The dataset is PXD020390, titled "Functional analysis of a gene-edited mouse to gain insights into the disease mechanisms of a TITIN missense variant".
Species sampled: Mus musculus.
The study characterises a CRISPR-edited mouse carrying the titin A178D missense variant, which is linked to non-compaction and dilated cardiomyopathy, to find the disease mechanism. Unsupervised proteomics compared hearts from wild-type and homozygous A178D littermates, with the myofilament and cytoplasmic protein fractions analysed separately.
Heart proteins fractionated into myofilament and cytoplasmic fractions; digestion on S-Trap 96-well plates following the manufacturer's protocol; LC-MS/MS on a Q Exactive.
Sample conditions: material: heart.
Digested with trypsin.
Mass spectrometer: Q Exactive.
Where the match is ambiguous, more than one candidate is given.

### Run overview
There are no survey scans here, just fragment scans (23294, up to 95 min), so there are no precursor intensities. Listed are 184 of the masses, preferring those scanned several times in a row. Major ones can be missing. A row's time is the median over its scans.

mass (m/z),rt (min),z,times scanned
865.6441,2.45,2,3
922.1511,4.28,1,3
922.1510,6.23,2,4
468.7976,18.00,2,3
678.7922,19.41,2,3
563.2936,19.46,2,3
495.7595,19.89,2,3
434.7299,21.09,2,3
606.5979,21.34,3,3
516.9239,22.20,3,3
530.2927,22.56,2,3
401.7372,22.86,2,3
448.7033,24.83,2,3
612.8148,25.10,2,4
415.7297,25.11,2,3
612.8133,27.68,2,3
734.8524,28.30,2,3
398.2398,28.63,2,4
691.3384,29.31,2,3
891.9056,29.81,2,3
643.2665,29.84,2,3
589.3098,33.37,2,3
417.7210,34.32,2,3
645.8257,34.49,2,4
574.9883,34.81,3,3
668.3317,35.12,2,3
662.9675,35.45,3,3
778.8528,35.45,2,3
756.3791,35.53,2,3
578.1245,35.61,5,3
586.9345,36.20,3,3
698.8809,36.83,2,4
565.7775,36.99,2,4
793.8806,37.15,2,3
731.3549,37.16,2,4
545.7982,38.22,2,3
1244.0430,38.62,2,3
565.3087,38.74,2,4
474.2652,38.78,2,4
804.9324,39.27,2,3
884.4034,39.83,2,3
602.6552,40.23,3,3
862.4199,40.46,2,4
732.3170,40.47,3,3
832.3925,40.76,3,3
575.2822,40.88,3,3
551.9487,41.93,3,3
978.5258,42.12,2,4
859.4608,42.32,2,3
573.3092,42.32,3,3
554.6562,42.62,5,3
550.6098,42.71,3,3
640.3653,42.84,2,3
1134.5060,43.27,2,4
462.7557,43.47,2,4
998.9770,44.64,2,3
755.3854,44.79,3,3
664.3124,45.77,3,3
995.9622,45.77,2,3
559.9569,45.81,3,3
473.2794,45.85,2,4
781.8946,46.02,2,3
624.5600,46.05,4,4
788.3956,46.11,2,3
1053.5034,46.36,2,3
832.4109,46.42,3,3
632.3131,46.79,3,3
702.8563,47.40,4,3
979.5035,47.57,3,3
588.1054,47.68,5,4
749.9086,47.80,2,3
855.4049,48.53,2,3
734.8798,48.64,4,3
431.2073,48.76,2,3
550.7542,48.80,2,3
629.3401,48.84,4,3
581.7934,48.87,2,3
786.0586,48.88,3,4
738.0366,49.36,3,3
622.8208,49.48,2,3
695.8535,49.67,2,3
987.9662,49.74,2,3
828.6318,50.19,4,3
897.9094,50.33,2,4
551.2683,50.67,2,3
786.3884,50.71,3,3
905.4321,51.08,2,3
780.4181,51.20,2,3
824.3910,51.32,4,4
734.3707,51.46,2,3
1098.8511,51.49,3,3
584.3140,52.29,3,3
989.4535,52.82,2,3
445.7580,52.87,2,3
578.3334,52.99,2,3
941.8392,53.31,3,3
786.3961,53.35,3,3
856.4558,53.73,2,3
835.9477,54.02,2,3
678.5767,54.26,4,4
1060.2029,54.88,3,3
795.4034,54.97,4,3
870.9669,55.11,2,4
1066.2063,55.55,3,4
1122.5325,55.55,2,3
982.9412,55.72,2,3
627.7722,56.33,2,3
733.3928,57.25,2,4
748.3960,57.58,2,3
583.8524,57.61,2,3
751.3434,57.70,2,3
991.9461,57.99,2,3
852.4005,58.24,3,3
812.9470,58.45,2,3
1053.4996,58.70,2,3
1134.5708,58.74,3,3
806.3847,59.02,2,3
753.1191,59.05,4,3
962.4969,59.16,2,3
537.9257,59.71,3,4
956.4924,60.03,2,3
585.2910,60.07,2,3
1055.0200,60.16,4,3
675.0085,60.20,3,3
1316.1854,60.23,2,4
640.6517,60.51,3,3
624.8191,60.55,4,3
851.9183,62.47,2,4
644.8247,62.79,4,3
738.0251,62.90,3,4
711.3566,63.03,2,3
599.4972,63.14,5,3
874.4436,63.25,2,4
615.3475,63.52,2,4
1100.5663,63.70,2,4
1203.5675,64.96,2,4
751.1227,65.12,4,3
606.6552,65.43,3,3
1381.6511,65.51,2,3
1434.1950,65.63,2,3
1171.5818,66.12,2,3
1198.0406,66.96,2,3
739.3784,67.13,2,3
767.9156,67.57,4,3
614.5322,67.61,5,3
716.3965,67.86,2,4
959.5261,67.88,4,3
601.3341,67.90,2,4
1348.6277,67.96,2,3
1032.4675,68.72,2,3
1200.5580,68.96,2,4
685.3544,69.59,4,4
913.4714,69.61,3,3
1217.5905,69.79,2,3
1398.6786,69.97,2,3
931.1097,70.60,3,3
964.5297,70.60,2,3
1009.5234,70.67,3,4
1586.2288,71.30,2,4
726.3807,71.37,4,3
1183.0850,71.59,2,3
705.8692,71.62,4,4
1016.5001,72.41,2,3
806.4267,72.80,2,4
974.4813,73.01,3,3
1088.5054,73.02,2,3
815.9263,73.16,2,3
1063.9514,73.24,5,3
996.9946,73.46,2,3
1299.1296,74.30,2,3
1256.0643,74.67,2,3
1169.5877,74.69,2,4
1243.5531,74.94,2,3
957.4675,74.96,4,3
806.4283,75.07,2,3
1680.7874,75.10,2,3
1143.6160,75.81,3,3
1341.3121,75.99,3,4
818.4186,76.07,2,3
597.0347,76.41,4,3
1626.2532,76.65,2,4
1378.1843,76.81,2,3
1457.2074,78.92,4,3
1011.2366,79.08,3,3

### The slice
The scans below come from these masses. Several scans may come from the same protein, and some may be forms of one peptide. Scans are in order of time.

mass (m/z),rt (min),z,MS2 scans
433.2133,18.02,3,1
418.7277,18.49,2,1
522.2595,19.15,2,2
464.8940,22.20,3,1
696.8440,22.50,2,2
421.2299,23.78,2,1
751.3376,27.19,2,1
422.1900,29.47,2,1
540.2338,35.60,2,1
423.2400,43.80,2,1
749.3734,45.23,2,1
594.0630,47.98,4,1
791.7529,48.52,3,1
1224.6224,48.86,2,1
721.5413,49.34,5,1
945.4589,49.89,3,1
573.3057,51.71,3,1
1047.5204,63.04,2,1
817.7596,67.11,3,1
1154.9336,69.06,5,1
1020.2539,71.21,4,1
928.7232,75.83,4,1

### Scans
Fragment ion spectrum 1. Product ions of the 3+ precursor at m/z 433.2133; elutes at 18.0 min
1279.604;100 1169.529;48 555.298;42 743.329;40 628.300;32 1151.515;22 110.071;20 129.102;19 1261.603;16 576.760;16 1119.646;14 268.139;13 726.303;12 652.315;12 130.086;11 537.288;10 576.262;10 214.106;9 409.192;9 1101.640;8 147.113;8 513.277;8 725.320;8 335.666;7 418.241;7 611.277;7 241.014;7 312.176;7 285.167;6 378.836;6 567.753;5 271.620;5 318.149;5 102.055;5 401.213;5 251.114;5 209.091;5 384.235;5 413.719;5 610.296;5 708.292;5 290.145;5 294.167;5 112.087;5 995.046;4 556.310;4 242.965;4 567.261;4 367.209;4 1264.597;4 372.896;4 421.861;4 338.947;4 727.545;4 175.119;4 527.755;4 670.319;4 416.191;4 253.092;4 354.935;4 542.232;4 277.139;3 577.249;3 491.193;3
Suggested sequence: QRVEDDHRDK (0.99)
Source protein: Microtubule-associated protein (Map4, A0A0G2JFH2)
Peak assignments:
555.298: y4
743.329: b6
628.300: b5
1151.515: b9
110.071: H immonium
129.102: y1-H2O
268.139: b2-NH3
726.303: b6-NH3
652.315: y5-H2O
130.086: y1-NH3
537.288: y4-H2O
576.262: b9++
409.192: internal-DHR
147.113: y1
513.277: b4
725.320: b6-H2O
335.666: y5++
418.241: y3
611.277: b5-NH3
285.167: b2
567.753: b9-NH3++
102.055: E immonium
401.213: y3-NH3
384.235: b3
610.296: b5-H2O
294.167: internal-HR
112.087: R-NH3 immonium
567.261: b9-H2O++
367.209: b3-NH3
670.319: y5
253.092: internal-DH

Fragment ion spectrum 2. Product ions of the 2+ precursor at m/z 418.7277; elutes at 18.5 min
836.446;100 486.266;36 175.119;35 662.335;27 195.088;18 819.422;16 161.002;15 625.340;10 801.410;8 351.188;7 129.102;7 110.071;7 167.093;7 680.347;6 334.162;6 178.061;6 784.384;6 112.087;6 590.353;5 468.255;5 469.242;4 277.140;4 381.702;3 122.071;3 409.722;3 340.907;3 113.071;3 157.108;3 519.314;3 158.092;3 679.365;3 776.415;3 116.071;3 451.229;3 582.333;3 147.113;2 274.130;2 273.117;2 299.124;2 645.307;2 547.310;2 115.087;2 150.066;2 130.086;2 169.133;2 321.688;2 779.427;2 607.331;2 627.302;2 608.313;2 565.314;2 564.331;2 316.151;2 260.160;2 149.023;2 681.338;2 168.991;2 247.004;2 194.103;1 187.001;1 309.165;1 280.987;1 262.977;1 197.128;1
Suggested sequence: GHRPVDR (0.99)
Source protein: Fibrinogen beta chain (Fgb, Q8K0E8)
Peak assignments:
836.446: precursor
486.266: y4
175.119: y1
662.335: b6
195.088: b2
625.340: y5-NH3
351.188: b3
110.071: H immonium
167.093: a2
334.162: b3-NH3
112.087: R-NH3 immonium
468.255: y4-H2O
469.242: y4-NH3
381.702: y6-NH3++
409.722: precursor-H2O++
157.108: y1-H2O
519.314: a5
158.092: y1-NH3
273.117: y2-NH3
645.307: b6-NH3
547.310: b5
169.133: internal-PV-CO
321.688: y5++
779.427: y6
197.128: internal-PV

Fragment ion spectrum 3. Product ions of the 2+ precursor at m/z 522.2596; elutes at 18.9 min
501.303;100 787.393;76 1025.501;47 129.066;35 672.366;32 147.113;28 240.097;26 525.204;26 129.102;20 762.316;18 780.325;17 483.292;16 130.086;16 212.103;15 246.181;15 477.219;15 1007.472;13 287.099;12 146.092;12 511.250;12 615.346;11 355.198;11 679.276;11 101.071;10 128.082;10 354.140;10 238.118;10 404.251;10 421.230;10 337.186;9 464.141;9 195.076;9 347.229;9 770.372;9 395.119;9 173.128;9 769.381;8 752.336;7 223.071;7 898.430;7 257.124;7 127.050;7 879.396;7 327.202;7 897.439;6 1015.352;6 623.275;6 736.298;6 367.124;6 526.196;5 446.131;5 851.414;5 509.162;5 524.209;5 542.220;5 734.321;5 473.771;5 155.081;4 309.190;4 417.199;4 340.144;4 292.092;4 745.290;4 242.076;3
Suggested sequence: QQN[Deamidated]GNPGTVK (0.99)
Source protein: Isoform 3 of PDZ and LIM domain protein 5 (Pdlim5, Q8CI51-3)
Peak assignments:
501.303: y5
787.393: y8
672.366: y7
147.113: y1
240.097: b2-NH3
525.204: b5-H2O
129.102: y1-H2O
780.325: b8-H2O
483.292: y5-H2O
130.086: y1-NH3
212.103: internal-NP
246.181: y2
287.099: internal-N[Deamidated]GN
615.346: y6
355.198: internal-PGTV
679.276: b7-H2O
101.071: a1
354.140: b3-H2O
404.251: y4
347.229: y3
770.372: y8-NH3
769.381: y8-H2O
898.430: y9-NH3
257.124: b2
879.396: b9-H2O
897.439: y9-H2O
155.081: internal-PG

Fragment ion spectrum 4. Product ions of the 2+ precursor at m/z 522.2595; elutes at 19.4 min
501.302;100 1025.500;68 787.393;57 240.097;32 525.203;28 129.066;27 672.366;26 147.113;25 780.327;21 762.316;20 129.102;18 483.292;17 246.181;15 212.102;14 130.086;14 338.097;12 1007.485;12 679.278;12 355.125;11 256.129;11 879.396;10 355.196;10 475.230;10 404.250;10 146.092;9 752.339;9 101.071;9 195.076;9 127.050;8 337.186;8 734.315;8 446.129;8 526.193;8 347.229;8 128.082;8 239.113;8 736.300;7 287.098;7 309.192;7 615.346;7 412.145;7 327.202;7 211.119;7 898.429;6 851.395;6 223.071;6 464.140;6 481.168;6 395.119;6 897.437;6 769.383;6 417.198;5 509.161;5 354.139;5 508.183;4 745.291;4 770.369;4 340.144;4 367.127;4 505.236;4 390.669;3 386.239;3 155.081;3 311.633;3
Same precursor as scan 3 and at about the same time. Recurring here: scan 3's y1, y2, y3, y4, y5, y6, y7 and y8.
Suggested sequence: QQN[Deamidated]GNPGTVK (0.99)
Source protein: Isoform 3 of PDZ and LIM domain protein 5 (Pdlim5, Q8CI51-3)
Peak assignments:
501.302: y5
787.393: y8
240.097: b2-NH3
525.203: b5-H2O
672.366: y7
147.113: y1
780.327: b8-H2O
129.102: y1-H2O
483.292: y5-H2O
246.181: y2
212.102: internal-NP
130.086: y1-NH3
679.278: b7-H2O
355.125: b3-NH3
256.129: internal-PGT
879.396: b9-H2O
355.196: internal-PGTV
404.250: y4
101.071: a1
526.193: b5-NH3
347.229: y3
239.113: b2-H2O
287.098: internal-N[Deamidated]GN
615.346: y6
412.145: b4-NH3
898.429: y9-NH3
897.437: y9-H2O
769.383: y8-H2O
354.139: b3-H2O
770.369: y8-NH3
386.239: y4-H2O
155.081: internal-PG

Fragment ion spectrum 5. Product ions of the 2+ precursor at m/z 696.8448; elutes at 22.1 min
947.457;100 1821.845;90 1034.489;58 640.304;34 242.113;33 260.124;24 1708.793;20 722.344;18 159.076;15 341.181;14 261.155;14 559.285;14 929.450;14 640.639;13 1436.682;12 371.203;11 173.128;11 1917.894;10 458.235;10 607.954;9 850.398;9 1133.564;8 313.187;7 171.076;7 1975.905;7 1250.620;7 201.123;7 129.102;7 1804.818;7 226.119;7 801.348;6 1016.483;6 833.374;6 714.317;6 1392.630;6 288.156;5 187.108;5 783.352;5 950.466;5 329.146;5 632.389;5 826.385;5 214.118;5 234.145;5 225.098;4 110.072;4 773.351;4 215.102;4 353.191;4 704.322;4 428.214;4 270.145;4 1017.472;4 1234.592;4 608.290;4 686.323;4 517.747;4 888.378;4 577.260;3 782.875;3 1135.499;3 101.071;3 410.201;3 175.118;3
Suggested sequence: SATVSPQYTSHSK (0.99)
Source protein: Sorbin and SH3 domain containing 1 (Sorbs1, A0A5F8MPJ2)
Peak assignments:
947.457: y8
1034.489: y9
242.113: b3-H2O
260.124: b3
722.344: y6
159.076: b2
341.181: b4-H2O
559.285: y5
929.450: y8-H2O
371.203: y3
173.128: internal-TV-CO
458.235: y4
850.398: y7
1133.564: y10
201.123: internal-TV
129.102: y1-H2O
226.119: internal-PQ
1016.483: y9-H2O
833.374: y7-NH3
714.317: internal-PQYTSH
288.156: internal-TVS
187.108: internal-VS
234.145: y2
225.098: internal-SH
110.072: H immonium
353.191: y3-H2O
428.214: b5-H2O
270.145: internal-TVS-H2O
1017.472: y9-NH3
1234.592: y11
517.747: y9++
577.260: internal-PQYTS
101.071: Q immonium

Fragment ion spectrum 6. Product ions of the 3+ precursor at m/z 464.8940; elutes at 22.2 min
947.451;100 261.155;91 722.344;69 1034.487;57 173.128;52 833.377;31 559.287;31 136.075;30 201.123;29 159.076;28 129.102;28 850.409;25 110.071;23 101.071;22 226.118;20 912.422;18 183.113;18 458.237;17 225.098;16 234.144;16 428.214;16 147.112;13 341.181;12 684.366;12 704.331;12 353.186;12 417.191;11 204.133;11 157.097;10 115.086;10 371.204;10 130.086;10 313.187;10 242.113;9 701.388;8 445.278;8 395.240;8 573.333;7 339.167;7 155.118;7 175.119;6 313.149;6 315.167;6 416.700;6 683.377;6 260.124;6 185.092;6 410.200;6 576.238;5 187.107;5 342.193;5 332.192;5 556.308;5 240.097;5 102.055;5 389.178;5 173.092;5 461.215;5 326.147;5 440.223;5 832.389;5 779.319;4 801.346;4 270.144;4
The same neutral mass as scan 5, at another charge and at about the same time. Shared peaks include that scan's y2, y3, y4, y5, y6, y7, y8 and y9.
Suggested sequence: SATVSPQYTSHSK (0.90)
Source protein: Sorbin and SH3 domain containing 1 (Sorbs1, A0A5F8MPJ2)
Peak assignments:
947.451: y8
722.344: y6
1034.487: y9
173.128: internal-TV-CO
833.377: y7-NH3
559.287: y5
136.075: Y immonium
201.123: internal-TV
159.076: b2
129.102: y1-H2O
850.409: y7
110.071: H immonium
101.071: Q immonium
226.118: internal-PQ
183.113: internal-TV-H2O
458.237: y4
225.098: internal-SH
234.144: y2
428.214: b5-H2O
147.112: y1
341.181: b4-H2O
704.331: y6-H2O
417.191: y7-NH3++
157.097: internal-SP-CO
371.204: y3
130.086: y1-NH3
242.113: b3-H2O
313.149: internal-SPQ
416.700: y7-H2O++
260.124: b3
185.092: internal-SP
187.107: internal-VS
389.178: internal-PQY
173.092: internal-AT
326.147: internal-TSH
440.223: y4-H2O
832.389: y7-H2O

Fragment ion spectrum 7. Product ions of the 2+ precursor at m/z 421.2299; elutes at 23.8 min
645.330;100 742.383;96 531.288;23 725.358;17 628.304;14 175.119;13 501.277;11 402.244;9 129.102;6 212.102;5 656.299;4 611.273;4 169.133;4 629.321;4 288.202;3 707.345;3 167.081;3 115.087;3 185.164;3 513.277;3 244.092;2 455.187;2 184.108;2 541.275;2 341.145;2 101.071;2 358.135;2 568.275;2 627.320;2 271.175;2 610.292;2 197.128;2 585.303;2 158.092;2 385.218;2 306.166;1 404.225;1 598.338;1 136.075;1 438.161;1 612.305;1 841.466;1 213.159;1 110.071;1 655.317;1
Suggested sequence: VPNENIR (0.99)
Source protein: Histone-lysine N-methyltransferase Smyd1 (Smyd1, P97443)
Peak assignments:
645.330: y5
742.383: y6
531.288: y4
725.358: y6-NH3
628.304: y5-NH3
175.119: y1
402.244: y3
212.102: internal-PN
169.133: a2
288.202: y2
513.277: y4-H2O
244.092: internal-NE
455.187: internal-PNEN
184.108: internal-PN-CO
341.145: internal-PNE
358.135: internal-NEN
568.275: internal-PNENI
627.320: y5-H2O
271.175: y2-NH3
197.128: b2
158.092: y1-NH3
385.218: y3-NH3

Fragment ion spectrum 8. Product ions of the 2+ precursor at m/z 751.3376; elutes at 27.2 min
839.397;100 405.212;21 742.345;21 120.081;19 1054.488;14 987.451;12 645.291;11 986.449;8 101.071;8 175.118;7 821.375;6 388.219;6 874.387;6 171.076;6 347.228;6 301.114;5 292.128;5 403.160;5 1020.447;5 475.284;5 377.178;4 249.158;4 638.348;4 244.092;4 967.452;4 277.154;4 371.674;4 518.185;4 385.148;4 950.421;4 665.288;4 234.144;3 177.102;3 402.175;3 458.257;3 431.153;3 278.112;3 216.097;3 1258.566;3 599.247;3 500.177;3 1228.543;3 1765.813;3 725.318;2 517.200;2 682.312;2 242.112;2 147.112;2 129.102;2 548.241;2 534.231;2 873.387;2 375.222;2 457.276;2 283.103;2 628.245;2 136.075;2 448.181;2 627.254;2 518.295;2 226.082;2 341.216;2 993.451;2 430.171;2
Suggested sequence: QDGFSQPPPGNSDR (0.99)
Source protein: Sorbin and SH3 domain containing 1 (Sorbs1, A0A5F8MPJ2)
Peak assignments:
839.397: y8
742.345: y7
120.081: F immonium
1054.488: y10
645.291: y6
101.071: a1
175.118: y1
301.114: b3
292.128: internal-GFS
377.178: y3
244.092: b2
967.452: y9
371.674: y7++
518.185: b5-NH3
950.421: y9-NH3
431.153: b4-NH3
216.097: a2
1258.566: y12
725.318: y7-NH3
517.200: b5-H2O
548.241: y5
283.103: b3-H2O
448.181: b4
226.082: b2-H2O
430.171: b4-H2O

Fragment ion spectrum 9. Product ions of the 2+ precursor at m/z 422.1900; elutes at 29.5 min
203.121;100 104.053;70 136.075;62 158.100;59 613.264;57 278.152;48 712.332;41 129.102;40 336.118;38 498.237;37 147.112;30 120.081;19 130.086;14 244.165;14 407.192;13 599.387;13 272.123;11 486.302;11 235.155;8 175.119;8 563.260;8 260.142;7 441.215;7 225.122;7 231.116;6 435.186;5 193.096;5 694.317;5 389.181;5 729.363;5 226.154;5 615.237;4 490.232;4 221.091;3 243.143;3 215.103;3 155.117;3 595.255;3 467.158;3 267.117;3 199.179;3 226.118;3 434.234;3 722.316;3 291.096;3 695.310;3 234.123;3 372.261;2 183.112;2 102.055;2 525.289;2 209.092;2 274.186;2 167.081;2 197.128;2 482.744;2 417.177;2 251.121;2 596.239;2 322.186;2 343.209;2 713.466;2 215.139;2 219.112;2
Suggested sequence: MVDGYMK (0.99)
Source protein: Histone-lysine N-methyltransferase Smyd1 (Smyd1, P97443)
Peak assignments:
203.121: a2
104.053: M immonium
136.075: Y immonium
613.264: y5
278.152: y2
712.332: y6
129.102: y1-H2O
336.118: internal-DGY
498.237: y4
147.112: y1
130.086: y1-NH3
272.123: internal-VDG
260.142: y2-H2O
441.215: y3
231.116: b2
435.186: internal-VDGY
193.096: internal-GY-CO
694.317: y6-H2O
221.091: internal-GY
215.103: internal-VD
595.255: y5-H2O
467.158: internal-DGYM
695.310: y6-NH3
596.239: y5-NH3

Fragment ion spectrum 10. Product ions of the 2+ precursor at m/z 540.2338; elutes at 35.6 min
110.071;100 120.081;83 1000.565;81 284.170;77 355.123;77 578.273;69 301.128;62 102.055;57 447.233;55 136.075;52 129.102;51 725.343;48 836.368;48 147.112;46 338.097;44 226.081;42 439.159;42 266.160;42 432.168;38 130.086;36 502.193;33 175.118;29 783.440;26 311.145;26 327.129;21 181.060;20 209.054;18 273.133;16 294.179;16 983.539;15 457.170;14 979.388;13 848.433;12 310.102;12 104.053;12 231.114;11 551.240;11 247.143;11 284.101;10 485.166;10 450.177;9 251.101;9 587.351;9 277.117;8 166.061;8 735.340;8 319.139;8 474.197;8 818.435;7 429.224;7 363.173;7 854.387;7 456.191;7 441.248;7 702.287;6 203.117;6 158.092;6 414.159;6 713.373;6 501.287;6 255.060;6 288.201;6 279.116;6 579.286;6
Suggested sequence: [Gln->pyro-Glu]-QNEFMYHK (0.99)
Source protein: Histone-lysine N-methyltransferase Smyd1 (Smyd1, P97443)
Peak assignments:
110.071: H immonium
120.081: F immonium
284.170: y2
355.123: b3
578.273: y4
301.128: internal-YH
102.055: E immonium
447.233: y3
136.075: Y immonium
129.102: y1-H2O
725.343: y5
836.368: y6-H2O
147.112: y1
338.097: b3-NH3
226.081: b2
266.160: y2-H2O
432.168: internal-MYH
130.086: y1-NH3
502.193: b4
327.129: a3
209.054: b2-NH3
273.133: internal-YH-CO
104.053: M immonium
485.166: b4-NH3
277.117: internal-EF
474.197: a4
429.224: y3-H2O
363.173: y5++
854.387: y6
279.116: internal-FM

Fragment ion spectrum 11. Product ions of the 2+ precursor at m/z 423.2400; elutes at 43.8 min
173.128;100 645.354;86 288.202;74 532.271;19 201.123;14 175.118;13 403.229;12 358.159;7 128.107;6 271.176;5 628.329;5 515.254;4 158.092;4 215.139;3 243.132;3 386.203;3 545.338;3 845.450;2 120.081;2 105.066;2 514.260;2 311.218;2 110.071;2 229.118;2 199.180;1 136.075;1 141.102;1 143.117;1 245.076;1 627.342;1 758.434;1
Suggested sequence: SILEDLR (0.90); alternatively SIIEDLR (0.10)
Source protein: Fibrinogen beta chain (Fgb, Q8K0E8) (or a close relative)
Peak assignments, assuming the first:
173.128: a2
645.354: y5
288.202: y2
532.271: y4
201.123: b2
175.118: y1
403.229: y3
358.159: internal-LED
271.176: y2-NH3
628.329: y5-NH3
158.092: y1-NH3
215.139: internal-LE-CO
243.132: internal-LE
386.203: y3-NH3
514.260: y4-H2O
229.118: internal-DL
245.076: internal-ED
627.342: y5-H2O
758.434: y6

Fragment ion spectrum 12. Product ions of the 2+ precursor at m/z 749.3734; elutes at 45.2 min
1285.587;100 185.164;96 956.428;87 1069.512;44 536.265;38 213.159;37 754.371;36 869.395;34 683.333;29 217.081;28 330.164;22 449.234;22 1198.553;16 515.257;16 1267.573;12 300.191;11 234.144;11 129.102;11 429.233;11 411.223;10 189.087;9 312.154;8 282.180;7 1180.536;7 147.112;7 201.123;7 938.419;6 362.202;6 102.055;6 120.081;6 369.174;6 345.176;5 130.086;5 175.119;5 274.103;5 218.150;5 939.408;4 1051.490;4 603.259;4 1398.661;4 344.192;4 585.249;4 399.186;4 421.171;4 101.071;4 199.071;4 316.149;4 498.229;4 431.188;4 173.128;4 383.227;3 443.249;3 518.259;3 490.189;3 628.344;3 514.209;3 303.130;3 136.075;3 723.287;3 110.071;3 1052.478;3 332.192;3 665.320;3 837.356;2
Suggested sequence: VISELSDAFSSQSK (0.99)
Source protein: Sorbin and SH3 domain containing 1 (Sorbs1, A0A5F8MPJ2)
Peak assignments:
1285.587: y12
185.164: a2
956.428: y9
1069.512: y10
536.265: y5
213.159: b2
754.371: y7
869.395: y8
683.333: y6
217.081: internal-SE
330.164: internal-ISE
449.234: y4
1198.553: y11
1267.573: y12-H2O
300.191: b3
234.144: y2
129.102: y1-H2O
429.233: b4
411.223: b4-H2O
189.087: internal-SE-CO
312.154: internal-ISE-H2O
282.180: b3-H2O
1180.536: y11-H2O
147.112: y1
201.123: internal-IS
938.419: y9-H2O
362.202: y3
102.055: E immonium
120.081: F immonium
369.174: y7-NH3++
345.176: y3-NH3
130.086: y1-NH3
274.103: internal-SDA
939.408: y9-NH3
1398.661: y13
344.192: y3-H2O
421.171: internal-SDAF
101.071: Q immonium
199.071: internal-SE-H2O
316.149: internal-LSD
173.128: internal-IS-CO
443.249: internal-ISEL
518.259: y5-H2O
303.130: internal-SSQ
1052.478: y10-NH3
665.320: y6-H2O

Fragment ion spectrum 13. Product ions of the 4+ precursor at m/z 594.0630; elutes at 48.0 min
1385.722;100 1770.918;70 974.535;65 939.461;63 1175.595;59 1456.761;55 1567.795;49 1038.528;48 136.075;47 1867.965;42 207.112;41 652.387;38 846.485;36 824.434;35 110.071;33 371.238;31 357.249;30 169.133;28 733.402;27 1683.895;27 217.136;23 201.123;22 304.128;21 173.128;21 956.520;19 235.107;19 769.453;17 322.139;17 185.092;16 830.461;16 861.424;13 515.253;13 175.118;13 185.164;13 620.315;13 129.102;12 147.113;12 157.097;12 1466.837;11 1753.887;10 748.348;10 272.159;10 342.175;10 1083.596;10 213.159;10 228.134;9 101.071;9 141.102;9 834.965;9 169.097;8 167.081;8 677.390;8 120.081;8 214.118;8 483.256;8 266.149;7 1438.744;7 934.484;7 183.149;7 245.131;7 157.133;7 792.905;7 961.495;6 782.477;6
Suggested sequence: AYSLAPSVQAPLHVN[Deamidated]GDGGIHIR (0.99)
Source protein: Sorbin and SH3 domain containing 1 (Sorbs1, A0A5F8MPJ2)
Peak assignments:
1385.722: y13
1770.918: y17
939.461: y9
1175.595: y11
1456.761: y14
1567.795: y15-NH3
1038.528: y10
136.075: Y immonium
1867.965: y18
207.112: a2
652.387: y6
824.434: y8
110.071: H immonium
1683.895: y16
201.123: internal-SL
304.128: b3-H2O
173.128: internal-SL-CO
235.107: b2
322.139: b3
185.092: internal-PS
861.424: b17++
175.118: y1
157.097: internal-PS-CO
1753.887: y17-NH3
272.159: internal-SLA
228.134: internal-VQ
101.071: Q immonium
141.102: internal-AP-CO
169.097: internal-AP
167.081: internal-PS-H2O
483.256: internal-PSVQA
1438.744: y14-H2O
934.484: y18++
961.495: y19-NH3++

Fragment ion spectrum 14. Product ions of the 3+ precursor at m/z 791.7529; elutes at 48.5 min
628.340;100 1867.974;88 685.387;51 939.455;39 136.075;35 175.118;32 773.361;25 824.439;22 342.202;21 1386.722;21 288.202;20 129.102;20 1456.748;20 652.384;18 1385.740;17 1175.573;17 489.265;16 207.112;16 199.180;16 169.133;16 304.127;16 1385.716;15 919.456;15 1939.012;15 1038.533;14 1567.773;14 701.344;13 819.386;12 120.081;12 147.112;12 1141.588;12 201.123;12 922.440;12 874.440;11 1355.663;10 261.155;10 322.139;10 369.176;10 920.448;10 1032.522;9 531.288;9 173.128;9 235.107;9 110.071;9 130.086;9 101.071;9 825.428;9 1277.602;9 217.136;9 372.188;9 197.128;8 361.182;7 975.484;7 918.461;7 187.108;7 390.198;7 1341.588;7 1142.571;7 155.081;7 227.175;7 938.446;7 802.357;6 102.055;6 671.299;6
Same neutral mass as scan 13, in a different charge state. Shared peaks include scan 13's y6, y8, y9, y10, y11, y13, y14 and y18.
Suggested sequence: AYSLAPSVQAPLHVN[Deamidated]GDGGIHIR (0.90)
Source protein: Sorbin and SH3 domain containing 1 (Sorbs1, A0A5F8MPJ2)
Peak assignments:
1867.974: y18
939.455: y9
136.075: Y immonium
175.118: y1
824.439: y8
288.202: y2
1456.748: y14
652.384: y6
1385.740: y13
1175.573: y11
207.112: a2
304.127: b3-H2O
1939.012: y19
1038.533: y10
1567.773: y15-NH3
201.123: internal-SL
922.440: y9-NH3
322.139: b3
173.128: internal-SL-CO
235.107: b2
110.071: H immonium
101.071: Q immonium
918.461: b19++
187.108: internal-SV

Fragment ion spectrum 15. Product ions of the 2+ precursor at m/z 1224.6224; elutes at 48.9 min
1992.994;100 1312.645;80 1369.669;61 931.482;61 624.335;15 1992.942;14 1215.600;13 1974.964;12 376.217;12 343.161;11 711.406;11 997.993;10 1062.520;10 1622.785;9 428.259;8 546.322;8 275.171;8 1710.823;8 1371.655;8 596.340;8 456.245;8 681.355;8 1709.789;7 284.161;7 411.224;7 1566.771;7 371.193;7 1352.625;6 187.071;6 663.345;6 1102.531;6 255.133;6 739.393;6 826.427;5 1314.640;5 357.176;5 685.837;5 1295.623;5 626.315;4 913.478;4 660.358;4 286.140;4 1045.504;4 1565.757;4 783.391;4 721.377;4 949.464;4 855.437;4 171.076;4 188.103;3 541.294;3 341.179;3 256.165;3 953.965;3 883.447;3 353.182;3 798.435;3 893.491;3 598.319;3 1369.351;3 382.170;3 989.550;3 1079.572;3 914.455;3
Suggested sequence: GEVGLP[Oxidation]GLSGPVGPP[Oxidation]GNP[Oxidation]GTNGLTGAK (0.75)
Source protein: Collagen alpha-2(I) chain (Col1a2, Q01149), if the peptide is right
Peak assignments:
1992.994: y22
1312.645: y14
1369.669: y15
931.482: y10
1215.600: y13
1974.964: y22-H2O
376.217: y4
343.161: b4
711.406: a8
546.322: y6
275.171: y3
456.245: b5
284.161: internal-GLP[Oxidation]
371.193: internal-P[Oxidation]GLS
1352.625: y15-NH3
187.071: b2
1102.531: y12
739.393: b8
826.427: b9
1295.623: y14-NH3
626.315: b7
913.478: y10-H2O
660.358: y7
286.140: b3
783.391: y17++
721.377: b8-H2O
171.076: internal-P[Oxidation]G
341.179: internal-GLP[Oxidation]G
883.447: b10
798.435: a9
598.319: a7
382.170: internal-PP[Oxidation]GN
1079.572: b12
914.455: y10-NH3

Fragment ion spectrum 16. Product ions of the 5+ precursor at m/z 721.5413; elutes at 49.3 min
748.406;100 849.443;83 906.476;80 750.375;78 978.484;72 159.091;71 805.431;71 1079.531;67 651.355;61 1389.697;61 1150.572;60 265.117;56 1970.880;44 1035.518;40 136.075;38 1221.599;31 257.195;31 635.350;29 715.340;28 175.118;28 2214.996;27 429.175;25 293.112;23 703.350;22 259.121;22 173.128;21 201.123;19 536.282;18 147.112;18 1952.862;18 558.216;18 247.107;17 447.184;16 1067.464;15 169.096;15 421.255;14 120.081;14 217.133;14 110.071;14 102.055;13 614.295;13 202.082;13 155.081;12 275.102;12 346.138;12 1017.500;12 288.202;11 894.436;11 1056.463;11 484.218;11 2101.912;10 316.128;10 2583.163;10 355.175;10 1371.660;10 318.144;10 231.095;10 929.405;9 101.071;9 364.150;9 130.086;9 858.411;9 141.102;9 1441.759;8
Suggested sequence: LSEFHTPEDSQSC[Carbamidomethyl]KPLGGPFPAWETGPPELHR (0.90)
Source protein: Sorbin and SH3 domain containing 1 (Sorbs1, A0A5F8MPJ2)
Peak assignments:
748.406: y6
906.476: y8
159.091: W immonium
805.431: y7
651.355: y5
1389.697: y12
1970.880: b18
1035.518: y9
1221.599: y10
715.340: b6
175.118: y1
2214.996: b20
173.128: a2
201.123: b2
1952.862: b18-H2O
169.096: internal-PA
120.081: F immonium
110.071: H immonium
102.055: E immonium
614.295: b5
155.081: internal-GP
346.138: internal-SEF-H2O
1017.500: y9-H2O
1056.463: b9
484.218: internal-PAWE
316.128: internal-WE
355.175: internal-PAW
231.095: internal-ET
101.071: Q immonium
364.150: internal-SEF
141.102: internal-PA-CO

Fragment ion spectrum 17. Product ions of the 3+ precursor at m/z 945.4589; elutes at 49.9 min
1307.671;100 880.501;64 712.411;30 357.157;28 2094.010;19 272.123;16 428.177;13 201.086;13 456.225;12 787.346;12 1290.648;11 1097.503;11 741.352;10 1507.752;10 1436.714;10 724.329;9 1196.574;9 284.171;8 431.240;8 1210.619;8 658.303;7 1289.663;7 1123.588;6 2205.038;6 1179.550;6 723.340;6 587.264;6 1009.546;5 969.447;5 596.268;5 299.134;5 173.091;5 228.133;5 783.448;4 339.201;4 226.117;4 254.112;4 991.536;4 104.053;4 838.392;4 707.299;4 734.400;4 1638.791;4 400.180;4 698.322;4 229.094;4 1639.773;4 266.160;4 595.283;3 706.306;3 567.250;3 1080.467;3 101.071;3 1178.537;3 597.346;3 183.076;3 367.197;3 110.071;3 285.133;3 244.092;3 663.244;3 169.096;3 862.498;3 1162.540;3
Suggested sequence: EAALNNQPMQVMAEPSNEPAPALFHK (0.99)
Source protein: Histone-lysine N-methyltransferase Smyd1 (Smyd1, P97443)
Peak assignments:
1307.671: y12
880.501: y8
712.411: y6
357.157: internal-QPM
2094.010: y19
272.123: b3
428.177: internal-EPSN
201.086: b2
456.225: internal-PMQV
1290.648: y12-NH3
1097.503: b10
741.352: b7
1507.752: y14
1436.714: y13
724.329: b7-NH3
1196.574: b11
284.171: y2
431.240: y3
1210.619: y11
658.303: internal-PMQVMA
1289.663: y12-H2O
1123.588: y10
2205.038: y20-NH3
1179.550: b11-NH3
723.340: b7-H2O
587.264: internal-PMQVM
1009.546: y9
969.447: b9
596.268: b6-NH3
299.134: internal-PSN
173.091: a2
228.133: internal-LN
783.448: y7
226.117: internal-QP
254.112: b3-H2O
991.536: y9-H2O
104.053: M immonium
1638.791: y15
229.094: internal-NN
266.160: y2-H2O
595.283: b6-H2O
1080.467: b10-NH3
101.071: Q immonium
183.076: b2-H2O
367.197: b4-H2O
110.071: H immonium
285.133: internal-FH
244.092: internal-NE
169.096: internal-PA

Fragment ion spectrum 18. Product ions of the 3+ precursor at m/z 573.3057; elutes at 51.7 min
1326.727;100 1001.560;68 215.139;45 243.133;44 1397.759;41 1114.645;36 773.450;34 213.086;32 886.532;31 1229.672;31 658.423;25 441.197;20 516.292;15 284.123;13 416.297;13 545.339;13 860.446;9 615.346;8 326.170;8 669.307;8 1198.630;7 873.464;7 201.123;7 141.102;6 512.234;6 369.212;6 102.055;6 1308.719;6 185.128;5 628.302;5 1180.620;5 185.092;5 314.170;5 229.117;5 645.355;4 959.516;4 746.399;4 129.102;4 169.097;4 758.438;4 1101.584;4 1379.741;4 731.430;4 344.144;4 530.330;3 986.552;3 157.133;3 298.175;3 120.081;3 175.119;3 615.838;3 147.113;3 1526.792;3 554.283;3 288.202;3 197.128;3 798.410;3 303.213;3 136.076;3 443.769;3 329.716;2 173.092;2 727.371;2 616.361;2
Suggested sequence: no reliable match

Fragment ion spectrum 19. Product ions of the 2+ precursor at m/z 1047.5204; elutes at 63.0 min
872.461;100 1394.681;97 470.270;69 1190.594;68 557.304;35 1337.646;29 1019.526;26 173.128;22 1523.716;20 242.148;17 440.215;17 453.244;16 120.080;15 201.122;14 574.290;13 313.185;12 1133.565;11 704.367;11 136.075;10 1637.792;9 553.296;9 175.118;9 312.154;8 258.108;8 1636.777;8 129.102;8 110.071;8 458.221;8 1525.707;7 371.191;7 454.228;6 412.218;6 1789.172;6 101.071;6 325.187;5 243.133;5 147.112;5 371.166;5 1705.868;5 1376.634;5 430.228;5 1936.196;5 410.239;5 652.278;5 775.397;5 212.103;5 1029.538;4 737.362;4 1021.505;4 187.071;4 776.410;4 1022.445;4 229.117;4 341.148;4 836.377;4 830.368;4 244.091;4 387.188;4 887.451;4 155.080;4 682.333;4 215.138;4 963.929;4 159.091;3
Suggested sequence: TVEGALEGFGNFPAFSPPTR (0.99)
Source protein: ENH isoform 1e (Pdlim5, D9J302)
Peak assignments:
872.461: y8
1394.681: y13
470.270: y4
1190.594: y11
557.304: y5
1337.646: y12
1019.526: y9
173.128: a2
1523.716: y14
242.148: internal-GAL
440.215: b5-H2O
453.244: y4-NH3
120.080: F immonium
201.122: b2
1133.565: y10
704.367: y6
553.296: b6-H2O
175.118: y1
312.154: b3-H2O
258.108: internal-EGA
458.221: b5
371.191: internal-EGAL
243.133: internal-LE
430.228: a5
775.397: y7
187.071: internal-EG
229.117: internal-VE
387.188: b4
682.333: b7-H2O
215.138: internal-LE-CO

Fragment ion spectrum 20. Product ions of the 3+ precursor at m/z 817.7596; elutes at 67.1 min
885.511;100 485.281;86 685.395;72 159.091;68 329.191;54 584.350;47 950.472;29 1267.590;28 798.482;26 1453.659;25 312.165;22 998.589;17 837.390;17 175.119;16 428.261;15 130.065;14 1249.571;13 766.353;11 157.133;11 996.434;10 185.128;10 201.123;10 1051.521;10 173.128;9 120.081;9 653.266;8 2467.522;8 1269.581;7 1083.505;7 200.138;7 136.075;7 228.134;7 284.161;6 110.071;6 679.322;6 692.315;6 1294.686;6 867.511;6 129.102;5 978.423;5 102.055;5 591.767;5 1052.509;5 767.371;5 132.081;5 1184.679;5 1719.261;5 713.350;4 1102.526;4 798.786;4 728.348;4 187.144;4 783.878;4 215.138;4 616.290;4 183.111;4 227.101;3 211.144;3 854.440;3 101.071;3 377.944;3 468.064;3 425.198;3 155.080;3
Suggested sequence: ALSPEMHAITSEWISLTVGVPGR (0.99)
Source protein: Sorbin and SH3 domain containing 1 (Sorbs1, A0A5F8MPJ2)
Peak assignments:
885.511: y9
485.281: y5
685.395: y7
159.091: W immonium
329.191: y3
584.350: y6
950.472: b9
1267.590: b12
798.482: y8
1453.659: b13
312.165: y3-NH3
998.589: y10
837.390: b8
175.119: y1
428.261: y4
1249.571: b12-H2O
766.353: b7
157.133: a2
185.128: b2
201.123: internal-LS
1051.521: b10
173.128: internal-LS-CO
284.161: y6-NH3++
110.071: H immonium
679.322: internal-PEMHAI
867.511: y9-H2O
102.055: E immonium
1184.679: y11
187.144: internal-IT-CO
783.878: b14++
215.138: internal-IT
183.111: internal-LS-H2O
227.101: internal-PE
155.080: internal-PG

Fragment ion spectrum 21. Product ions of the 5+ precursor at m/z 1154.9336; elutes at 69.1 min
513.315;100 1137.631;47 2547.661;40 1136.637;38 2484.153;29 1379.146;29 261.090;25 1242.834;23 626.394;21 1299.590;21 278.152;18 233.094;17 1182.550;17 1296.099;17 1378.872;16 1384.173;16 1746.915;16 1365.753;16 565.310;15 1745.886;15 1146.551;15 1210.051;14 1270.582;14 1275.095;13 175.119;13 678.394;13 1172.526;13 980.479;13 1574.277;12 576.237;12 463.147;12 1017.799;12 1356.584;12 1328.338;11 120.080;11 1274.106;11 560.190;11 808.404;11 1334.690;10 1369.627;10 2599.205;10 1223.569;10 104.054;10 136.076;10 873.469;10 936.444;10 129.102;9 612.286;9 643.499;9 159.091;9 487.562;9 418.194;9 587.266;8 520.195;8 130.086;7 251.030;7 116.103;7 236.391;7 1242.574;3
Suggested sequence: not identified

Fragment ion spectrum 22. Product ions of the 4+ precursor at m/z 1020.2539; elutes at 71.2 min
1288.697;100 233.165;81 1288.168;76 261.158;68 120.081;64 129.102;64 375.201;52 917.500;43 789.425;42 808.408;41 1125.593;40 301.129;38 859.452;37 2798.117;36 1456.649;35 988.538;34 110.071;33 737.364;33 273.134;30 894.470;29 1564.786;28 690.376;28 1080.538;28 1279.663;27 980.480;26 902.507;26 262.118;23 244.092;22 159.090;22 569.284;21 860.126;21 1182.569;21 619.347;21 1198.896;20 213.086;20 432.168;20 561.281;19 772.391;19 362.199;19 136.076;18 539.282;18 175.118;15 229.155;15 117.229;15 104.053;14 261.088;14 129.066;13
Suggested sequence: FINWMEEEFNYPLDNVHLLGYSLGAHAAGVAGSLTNK (0.90)
Source protein: Lipoprotein lipase (Lpl, P11152)
Peak assignments:
233.165: a2
1288.168: y26++
261.158: b2
120.081: F immonium
129.102: y1-H2O
375.201: b3
917.500: y10
1125.593: y12
301.129: internal-NW
988.538: y11
110.071: H immonium
273.134: internal-NW-CO
1564.786: y30++
690.376: y7
1279.663: y26-NH3++
262.118: internal-FN
159.090: W immonium
619.347: y6
432.168: internal-NWM
561.281: b4
362.199: y3
136.076: Y immonium
539.282: internal-PLDNV
104.053: M immonium
261.088: internal-ME
129.066: internal-GA

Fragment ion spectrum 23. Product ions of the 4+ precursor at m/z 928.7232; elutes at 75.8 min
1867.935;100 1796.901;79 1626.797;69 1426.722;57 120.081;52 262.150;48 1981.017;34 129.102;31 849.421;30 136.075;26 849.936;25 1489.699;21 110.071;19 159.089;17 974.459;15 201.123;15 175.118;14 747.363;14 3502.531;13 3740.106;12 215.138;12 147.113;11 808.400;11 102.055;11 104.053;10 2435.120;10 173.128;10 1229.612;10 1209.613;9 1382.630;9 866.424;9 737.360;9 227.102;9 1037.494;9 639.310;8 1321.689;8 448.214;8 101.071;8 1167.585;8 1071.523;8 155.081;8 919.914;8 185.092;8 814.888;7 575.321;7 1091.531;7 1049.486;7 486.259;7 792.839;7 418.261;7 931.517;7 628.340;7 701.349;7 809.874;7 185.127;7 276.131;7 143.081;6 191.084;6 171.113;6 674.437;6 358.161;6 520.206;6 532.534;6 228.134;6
Suggested sequence: SMTAELEELEKLDEILAVAAEPTLRPDIADADSR (0.90)
Source protein: Isoform 2 of SH3 and multiple ankyrin repeat domains protein 3 (Shank3, Q4ACU6-2) (or a close relative)
Peak assignments:
1867.935: y18
1796.901: y17
1626.797: y15
1426.722: y13
262.150: y2
1981.017: y19
849.421: y16++
1489.699: b13
175.118: y1
747.363: y7
215.138: internal-TL
102.055: E immonium
104.053: M immonium
866.424: b15++
227.102: internal-EP
448.214: y4
809.874: b14++
185.127: internal-LA
143.081: internal-AA
191.084: a2
171.113: internal-AV
358.161: internal-LDE
520.206: b5

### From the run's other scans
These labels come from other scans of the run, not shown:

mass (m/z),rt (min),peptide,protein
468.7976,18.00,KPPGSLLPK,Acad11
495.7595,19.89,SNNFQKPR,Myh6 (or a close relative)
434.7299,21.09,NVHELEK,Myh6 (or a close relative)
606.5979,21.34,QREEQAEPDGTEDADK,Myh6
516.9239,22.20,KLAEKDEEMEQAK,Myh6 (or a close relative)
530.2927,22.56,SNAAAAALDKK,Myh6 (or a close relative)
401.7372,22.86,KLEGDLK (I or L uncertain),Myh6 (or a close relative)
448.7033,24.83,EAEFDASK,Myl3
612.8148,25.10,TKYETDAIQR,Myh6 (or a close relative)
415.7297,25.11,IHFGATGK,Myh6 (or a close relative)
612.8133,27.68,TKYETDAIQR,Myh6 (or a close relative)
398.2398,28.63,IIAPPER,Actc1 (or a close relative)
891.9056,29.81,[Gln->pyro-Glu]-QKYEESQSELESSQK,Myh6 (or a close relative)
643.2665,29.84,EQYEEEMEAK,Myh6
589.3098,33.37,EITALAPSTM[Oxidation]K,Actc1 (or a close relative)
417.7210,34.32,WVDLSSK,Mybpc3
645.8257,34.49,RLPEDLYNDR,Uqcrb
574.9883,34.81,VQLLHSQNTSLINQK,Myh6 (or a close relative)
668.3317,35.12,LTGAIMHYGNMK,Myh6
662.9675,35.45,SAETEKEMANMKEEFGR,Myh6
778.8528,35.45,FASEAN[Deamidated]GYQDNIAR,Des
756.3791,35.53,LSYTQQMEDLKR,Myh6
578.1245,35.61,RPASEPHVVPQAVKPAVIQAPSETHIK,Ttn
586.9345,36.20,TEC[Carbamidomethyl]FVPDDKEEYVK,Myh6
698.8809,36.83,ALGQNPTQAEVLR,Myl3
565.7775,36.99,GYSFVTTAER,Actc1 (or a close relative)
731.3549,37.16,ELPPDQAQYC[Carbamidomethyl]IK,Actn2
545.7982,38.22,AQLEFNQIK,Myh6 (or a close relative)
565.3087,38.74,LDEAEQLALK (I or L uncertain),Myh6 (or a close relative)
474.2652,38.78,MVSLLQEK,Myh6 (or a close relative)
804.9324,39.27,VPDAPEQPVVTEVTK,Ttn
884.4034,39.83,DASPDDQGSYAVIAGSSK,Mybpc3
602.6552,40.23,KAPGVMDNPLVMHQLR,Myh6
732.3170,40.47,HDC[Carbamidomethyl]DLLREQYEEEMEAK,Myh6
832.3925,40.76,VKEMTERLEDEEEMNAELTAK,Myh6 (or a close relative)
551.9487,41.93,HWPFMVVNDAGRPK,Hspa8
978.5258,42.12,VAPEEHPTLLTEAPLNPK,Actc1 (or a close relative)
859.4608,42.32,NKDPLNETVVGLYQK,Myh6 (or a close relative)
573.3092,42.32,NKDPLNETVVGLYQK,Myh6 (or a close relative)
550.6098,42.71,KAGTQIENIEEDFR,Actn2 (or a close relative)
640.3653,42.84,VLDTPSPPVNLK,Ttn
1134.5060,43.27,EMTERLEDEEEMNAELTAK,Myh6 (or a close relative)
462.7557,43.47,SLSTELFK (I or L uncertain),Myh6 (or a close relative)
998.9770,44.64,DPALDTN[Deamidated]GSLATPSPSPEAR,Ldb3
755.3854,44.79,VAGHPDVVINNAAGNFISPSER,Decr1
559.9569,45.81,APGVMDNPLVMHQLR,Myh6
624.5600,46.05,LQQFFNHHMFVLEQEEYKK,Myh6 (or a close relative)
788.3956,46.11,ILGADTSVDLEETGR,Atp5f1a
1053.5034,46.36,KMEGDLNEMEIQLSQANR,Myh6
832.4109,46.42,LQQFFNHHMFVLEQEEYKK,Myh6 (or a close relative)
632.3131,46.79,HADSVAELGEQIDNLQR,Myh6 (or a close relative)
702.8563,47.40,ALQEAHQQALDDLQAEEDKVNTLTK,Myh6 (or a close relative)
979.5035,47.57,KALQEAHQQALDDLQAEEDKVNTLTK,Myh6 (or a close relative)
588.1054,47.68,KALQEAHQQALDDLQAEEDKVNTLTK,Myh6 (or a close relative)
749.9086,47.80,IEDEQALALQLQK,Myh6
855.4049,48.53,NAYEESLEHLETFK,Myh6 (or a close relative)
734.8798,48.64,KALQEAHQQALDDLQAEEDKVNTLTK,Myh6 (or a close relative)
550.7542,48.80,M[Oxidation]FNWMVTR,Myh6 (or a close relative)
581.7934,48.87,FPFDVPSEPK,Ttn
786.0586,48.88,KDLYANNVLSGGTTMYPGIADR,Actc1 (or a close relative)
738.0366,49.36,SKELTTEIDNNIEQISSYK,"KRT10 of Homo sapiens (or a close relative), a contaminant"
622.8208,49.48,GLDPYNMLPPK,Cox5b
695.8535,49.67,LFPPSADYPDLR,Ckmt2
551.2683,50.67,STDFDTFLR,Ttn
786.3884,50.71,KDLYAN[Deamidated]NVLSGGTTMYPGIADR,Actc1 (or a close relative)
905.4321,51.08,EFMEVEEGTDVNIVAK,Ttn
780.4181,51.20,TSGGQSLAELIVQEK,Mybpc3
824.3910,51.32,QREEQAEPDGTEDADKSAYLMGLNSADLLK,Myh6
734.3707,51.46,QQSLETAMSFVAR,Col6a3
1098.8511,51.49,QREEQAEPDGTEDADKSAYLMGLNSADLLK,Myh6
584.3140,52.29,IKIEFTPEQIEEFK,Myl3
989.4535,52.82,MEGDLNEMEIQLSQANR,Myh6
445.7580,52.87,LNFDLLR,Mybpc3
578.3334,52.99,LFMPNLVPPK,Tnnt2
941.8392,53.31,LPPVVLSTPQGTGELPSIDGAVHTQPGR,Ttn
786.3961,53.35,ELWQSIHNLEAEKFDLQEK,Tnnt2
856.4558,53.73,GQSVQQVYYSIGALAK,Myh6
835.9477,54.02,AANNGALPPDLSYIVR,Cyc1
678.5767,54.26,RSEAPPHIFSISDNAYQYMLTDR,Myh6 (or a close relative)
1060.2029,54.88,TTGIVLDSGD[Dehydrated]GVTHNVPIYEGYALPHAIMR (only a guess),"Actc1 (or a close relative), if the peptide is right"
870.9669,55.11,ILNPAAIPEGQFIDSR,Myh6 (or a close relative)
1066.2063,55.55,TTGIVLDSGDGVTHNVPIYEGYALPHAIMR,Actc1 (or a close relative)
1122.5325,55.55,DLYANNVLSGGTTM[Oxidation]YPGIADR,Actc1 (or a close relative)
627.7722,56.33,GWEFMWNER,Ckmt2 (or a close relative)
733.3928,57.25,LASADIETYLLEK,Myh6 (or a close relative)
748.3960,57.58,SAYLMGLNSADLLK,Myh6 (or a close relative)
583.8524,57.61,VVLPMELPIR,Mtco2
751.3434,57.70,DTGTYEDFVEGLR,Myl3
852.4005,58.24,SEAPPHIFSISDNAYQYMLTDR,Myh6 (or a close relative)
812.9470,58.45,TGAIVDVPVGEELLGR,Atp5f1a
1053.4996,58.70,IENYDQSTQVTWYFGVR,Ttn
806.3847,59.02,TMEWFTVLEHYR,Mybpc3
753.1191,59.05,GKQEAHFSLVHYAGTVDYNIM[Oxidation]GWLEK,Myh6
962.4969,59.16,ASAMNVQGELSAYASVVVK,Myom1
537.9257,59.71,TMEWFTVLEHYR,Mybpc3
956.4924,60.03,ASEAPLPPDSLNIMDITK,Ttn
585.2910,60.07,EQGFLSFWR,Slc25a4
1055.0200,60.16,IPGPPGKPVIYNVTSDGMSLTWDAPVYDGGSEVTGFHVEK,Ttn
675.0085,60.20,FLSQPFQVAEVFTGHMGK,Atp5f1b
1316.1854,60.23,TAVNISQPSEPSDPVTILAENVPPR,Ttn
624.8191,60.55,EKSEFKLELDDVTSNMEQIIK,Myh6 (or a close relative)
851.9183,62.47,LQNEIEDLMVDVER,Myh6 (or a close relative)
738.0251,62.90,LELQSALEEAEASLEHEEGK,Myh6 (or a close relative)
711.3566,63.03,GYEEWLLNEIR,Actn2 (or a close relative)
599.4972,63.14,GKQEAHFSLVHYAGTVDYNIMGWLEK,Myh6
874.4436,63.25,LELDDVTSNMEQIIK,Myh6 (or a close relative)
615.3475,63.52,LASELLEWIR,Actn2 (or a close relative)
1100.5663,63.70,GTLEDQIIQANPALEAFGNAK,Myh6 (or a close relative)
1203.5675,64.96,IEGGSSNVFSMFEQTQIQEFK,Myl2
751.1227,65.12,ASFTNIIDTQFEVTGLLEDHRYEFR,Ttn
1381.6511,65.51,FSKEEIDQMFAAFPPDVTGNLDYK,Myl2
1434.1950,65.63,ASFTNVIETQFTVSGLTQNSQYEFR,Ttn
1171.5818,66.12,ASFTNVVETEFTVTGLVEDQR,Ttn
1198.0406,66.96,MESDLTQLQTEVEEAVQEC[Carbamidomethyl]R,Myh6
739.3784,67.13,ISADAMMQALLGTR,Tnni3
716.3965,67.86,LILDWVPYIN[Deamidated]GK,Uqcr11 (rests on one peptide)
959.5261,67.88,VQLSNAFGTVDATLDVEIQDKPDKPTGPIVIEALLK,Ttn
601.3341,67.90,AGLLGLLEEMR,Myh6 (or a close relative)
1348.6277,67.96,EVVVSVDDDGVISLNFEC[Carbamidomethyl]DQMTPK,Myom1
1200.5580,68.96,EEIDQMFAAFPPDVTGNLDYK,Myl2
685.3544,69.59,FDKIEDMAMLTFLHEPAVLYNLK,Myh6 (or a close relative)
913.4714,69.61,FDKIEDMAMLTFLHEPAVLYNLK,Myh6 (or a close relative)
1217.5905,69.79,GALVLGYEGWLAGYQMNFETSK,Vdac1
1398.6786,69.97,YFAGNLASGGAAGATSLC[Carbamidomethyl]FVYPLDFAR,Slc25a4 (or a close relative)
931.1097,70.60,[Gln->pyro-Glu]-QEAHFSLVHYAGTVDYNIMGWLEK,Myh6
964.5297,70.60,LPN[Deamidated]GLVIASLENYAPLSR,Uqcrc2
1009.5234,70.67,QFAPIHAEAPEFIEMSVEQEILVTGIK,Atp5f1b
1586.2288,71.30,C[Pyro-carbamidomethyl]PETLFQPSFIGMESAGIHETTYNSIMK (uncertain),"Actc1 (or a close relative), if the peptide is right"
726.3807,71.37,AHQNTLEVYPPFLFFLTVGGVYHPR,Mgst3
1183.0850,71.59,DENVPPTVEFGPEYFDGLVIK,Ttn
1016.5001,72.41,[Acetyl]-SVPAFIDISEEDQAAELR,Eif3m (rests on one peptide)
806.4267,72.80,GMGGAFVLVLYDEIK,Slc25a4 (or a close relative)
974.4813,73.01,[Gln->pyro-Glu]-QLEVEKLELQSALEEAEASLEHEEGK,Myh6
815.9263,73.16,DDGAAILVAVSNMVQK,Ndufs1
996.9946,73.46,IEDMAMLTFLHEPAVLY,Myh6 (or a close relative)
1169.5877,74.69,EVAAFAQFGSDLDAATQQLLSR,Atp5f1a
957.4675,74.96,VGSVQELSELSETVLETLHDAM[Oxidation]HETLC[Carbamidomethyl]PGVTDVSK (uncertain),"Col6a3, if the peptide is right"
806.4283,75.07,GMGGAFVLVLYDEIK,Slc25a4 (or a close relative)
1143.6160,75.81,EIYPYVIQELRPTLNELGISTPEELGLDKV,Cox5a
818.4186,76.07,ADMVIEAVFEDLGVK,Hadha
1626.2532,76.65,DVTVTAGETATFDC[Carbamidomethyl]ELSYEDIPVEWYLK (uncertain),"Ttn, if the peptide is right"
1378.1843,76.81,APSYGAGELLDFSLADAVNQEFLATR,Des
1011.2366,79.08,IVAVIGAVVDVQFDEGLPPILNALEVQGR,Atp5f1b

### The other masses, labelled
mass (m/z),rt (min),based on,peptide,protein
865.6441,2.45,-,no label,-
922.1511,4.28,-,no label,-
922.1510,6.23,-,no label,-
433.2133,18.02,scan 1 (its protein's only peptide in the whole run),QRVEDDHRDK,Map4 (rests on one peptide)
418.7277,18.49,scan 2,GHRPVDR,Fgb
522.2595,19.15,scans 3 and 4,QQN[Deamidated]GNPGTVK,Pdlim5
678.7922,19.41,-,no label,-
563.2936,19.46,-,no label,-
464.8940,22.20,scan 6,SATVSPQYTSHSK,Sorbs1
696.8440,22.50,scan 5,SATVSPQYTSHSK,Sorbs1
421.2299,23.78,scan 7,VPNENIR,Smyd1
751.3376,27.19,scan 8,QDGFSQPPPGNSDR,Sorbs1
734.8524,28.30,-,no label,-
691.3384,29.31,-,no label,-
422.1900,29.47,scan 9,MVDGYMK,Smyd1
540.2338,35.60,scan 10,[Gln->pyro-Glu]-QNEFMYHK,Smyd1
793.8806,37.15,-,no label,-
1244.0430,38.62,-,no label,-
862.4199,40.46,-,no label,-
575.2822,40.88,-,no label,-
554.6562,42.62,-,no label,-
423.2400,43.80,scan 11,SILEDLR,Fgb (or a close relative)
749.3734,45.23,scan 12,VISELSDAFSSQSK,Sorbs1
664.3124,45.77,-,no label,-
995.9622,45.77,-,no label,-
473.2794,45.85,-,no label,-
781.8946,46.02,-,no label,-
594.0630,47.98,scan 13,AYSLAPSVQAPLHVN[Deamidated]GDGGIHIR,Sorbs1
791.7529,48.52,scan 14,AYSLAPSVQAPLHVN[Deamidated]GDGGIHIR,Sorbs1
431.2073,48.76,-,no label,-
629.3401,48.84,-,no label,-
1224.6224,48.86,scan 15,GEVGLP[Oxidation]GLSGPVGPP[Oxidation]GNP[Oxidation]GTNGLTGAK (uncertain),"Col1a2, if the peptide is right"
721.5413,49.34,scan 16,LSEFHTPEDSQSC[Carbamidomethyl]KPLGGPFPAWETGPPELHR,Sorbs1
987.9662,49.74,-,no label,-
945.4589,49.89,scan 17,EAALNNQPMQVMAEPSNEPAPALFHK,Smyd1
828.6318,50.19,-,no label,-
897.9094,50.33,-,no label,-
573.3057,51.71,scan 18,no label,-
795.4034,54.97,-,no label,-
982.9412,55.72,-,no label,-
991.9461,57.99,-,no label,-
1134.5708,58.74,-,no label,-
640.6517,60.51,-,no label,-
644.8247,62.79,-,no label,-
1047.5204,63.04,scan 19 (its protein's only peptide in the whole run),TVEGALEGFGNFPAFSPPTR,Pdlim5 (rests on one peptide)
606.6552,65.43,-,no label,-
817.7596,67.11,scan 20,ALSPEMHAITSEWISLTVGVPGR,Sorbs1
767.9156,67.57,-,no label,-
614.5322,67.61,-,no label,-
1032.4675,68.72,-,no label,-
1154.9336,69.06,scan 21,no label,-
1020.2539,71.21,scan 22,FINWMEEEFNYPLDNVHLLGYSLGAHAAGVAGSLTNK,Lpl
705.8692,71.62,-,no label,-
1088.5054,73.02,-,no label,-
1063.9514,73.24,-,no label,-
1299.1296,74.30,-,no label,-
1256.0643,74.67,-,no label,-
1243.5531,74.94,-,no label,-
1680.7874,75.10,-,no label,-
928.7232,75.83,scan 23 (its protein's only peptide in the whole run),SMTAELEELEKLDEILAVAAEPTLRPDIADADSR,Shank3 (or a close relative) (rests on one peptide)
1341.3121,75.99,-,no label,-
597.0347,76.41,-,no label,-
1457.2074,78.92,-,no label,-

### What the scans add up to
- Scans 2 and 11: 2 peptides of Fibrinogen beta chain (Fgb, Q8K0E8). These scans cover residues 35-41 and 190-196 of its 481 residues. 1 of the peptides could also come from a close relative.
- Scans 5, 6, 8, 12, 13, 14, 16 and 20: 6 peptides of Sorbin and SH3 domain containing 1 (Sorbs1, A0A5F8MPJ2). These scans cover residues 853-865, 880-902, 965-1015 and 1064-1095 of its 1189 residues.
- Scans 7, 9, 10 and 17: 4 peptides of Histone-lysine N-methyltransferase Smyd1 (Smyd1, P97443). These scans cover residues 99-105, 377-383, 453-460 and 463-488 of its 490 residues.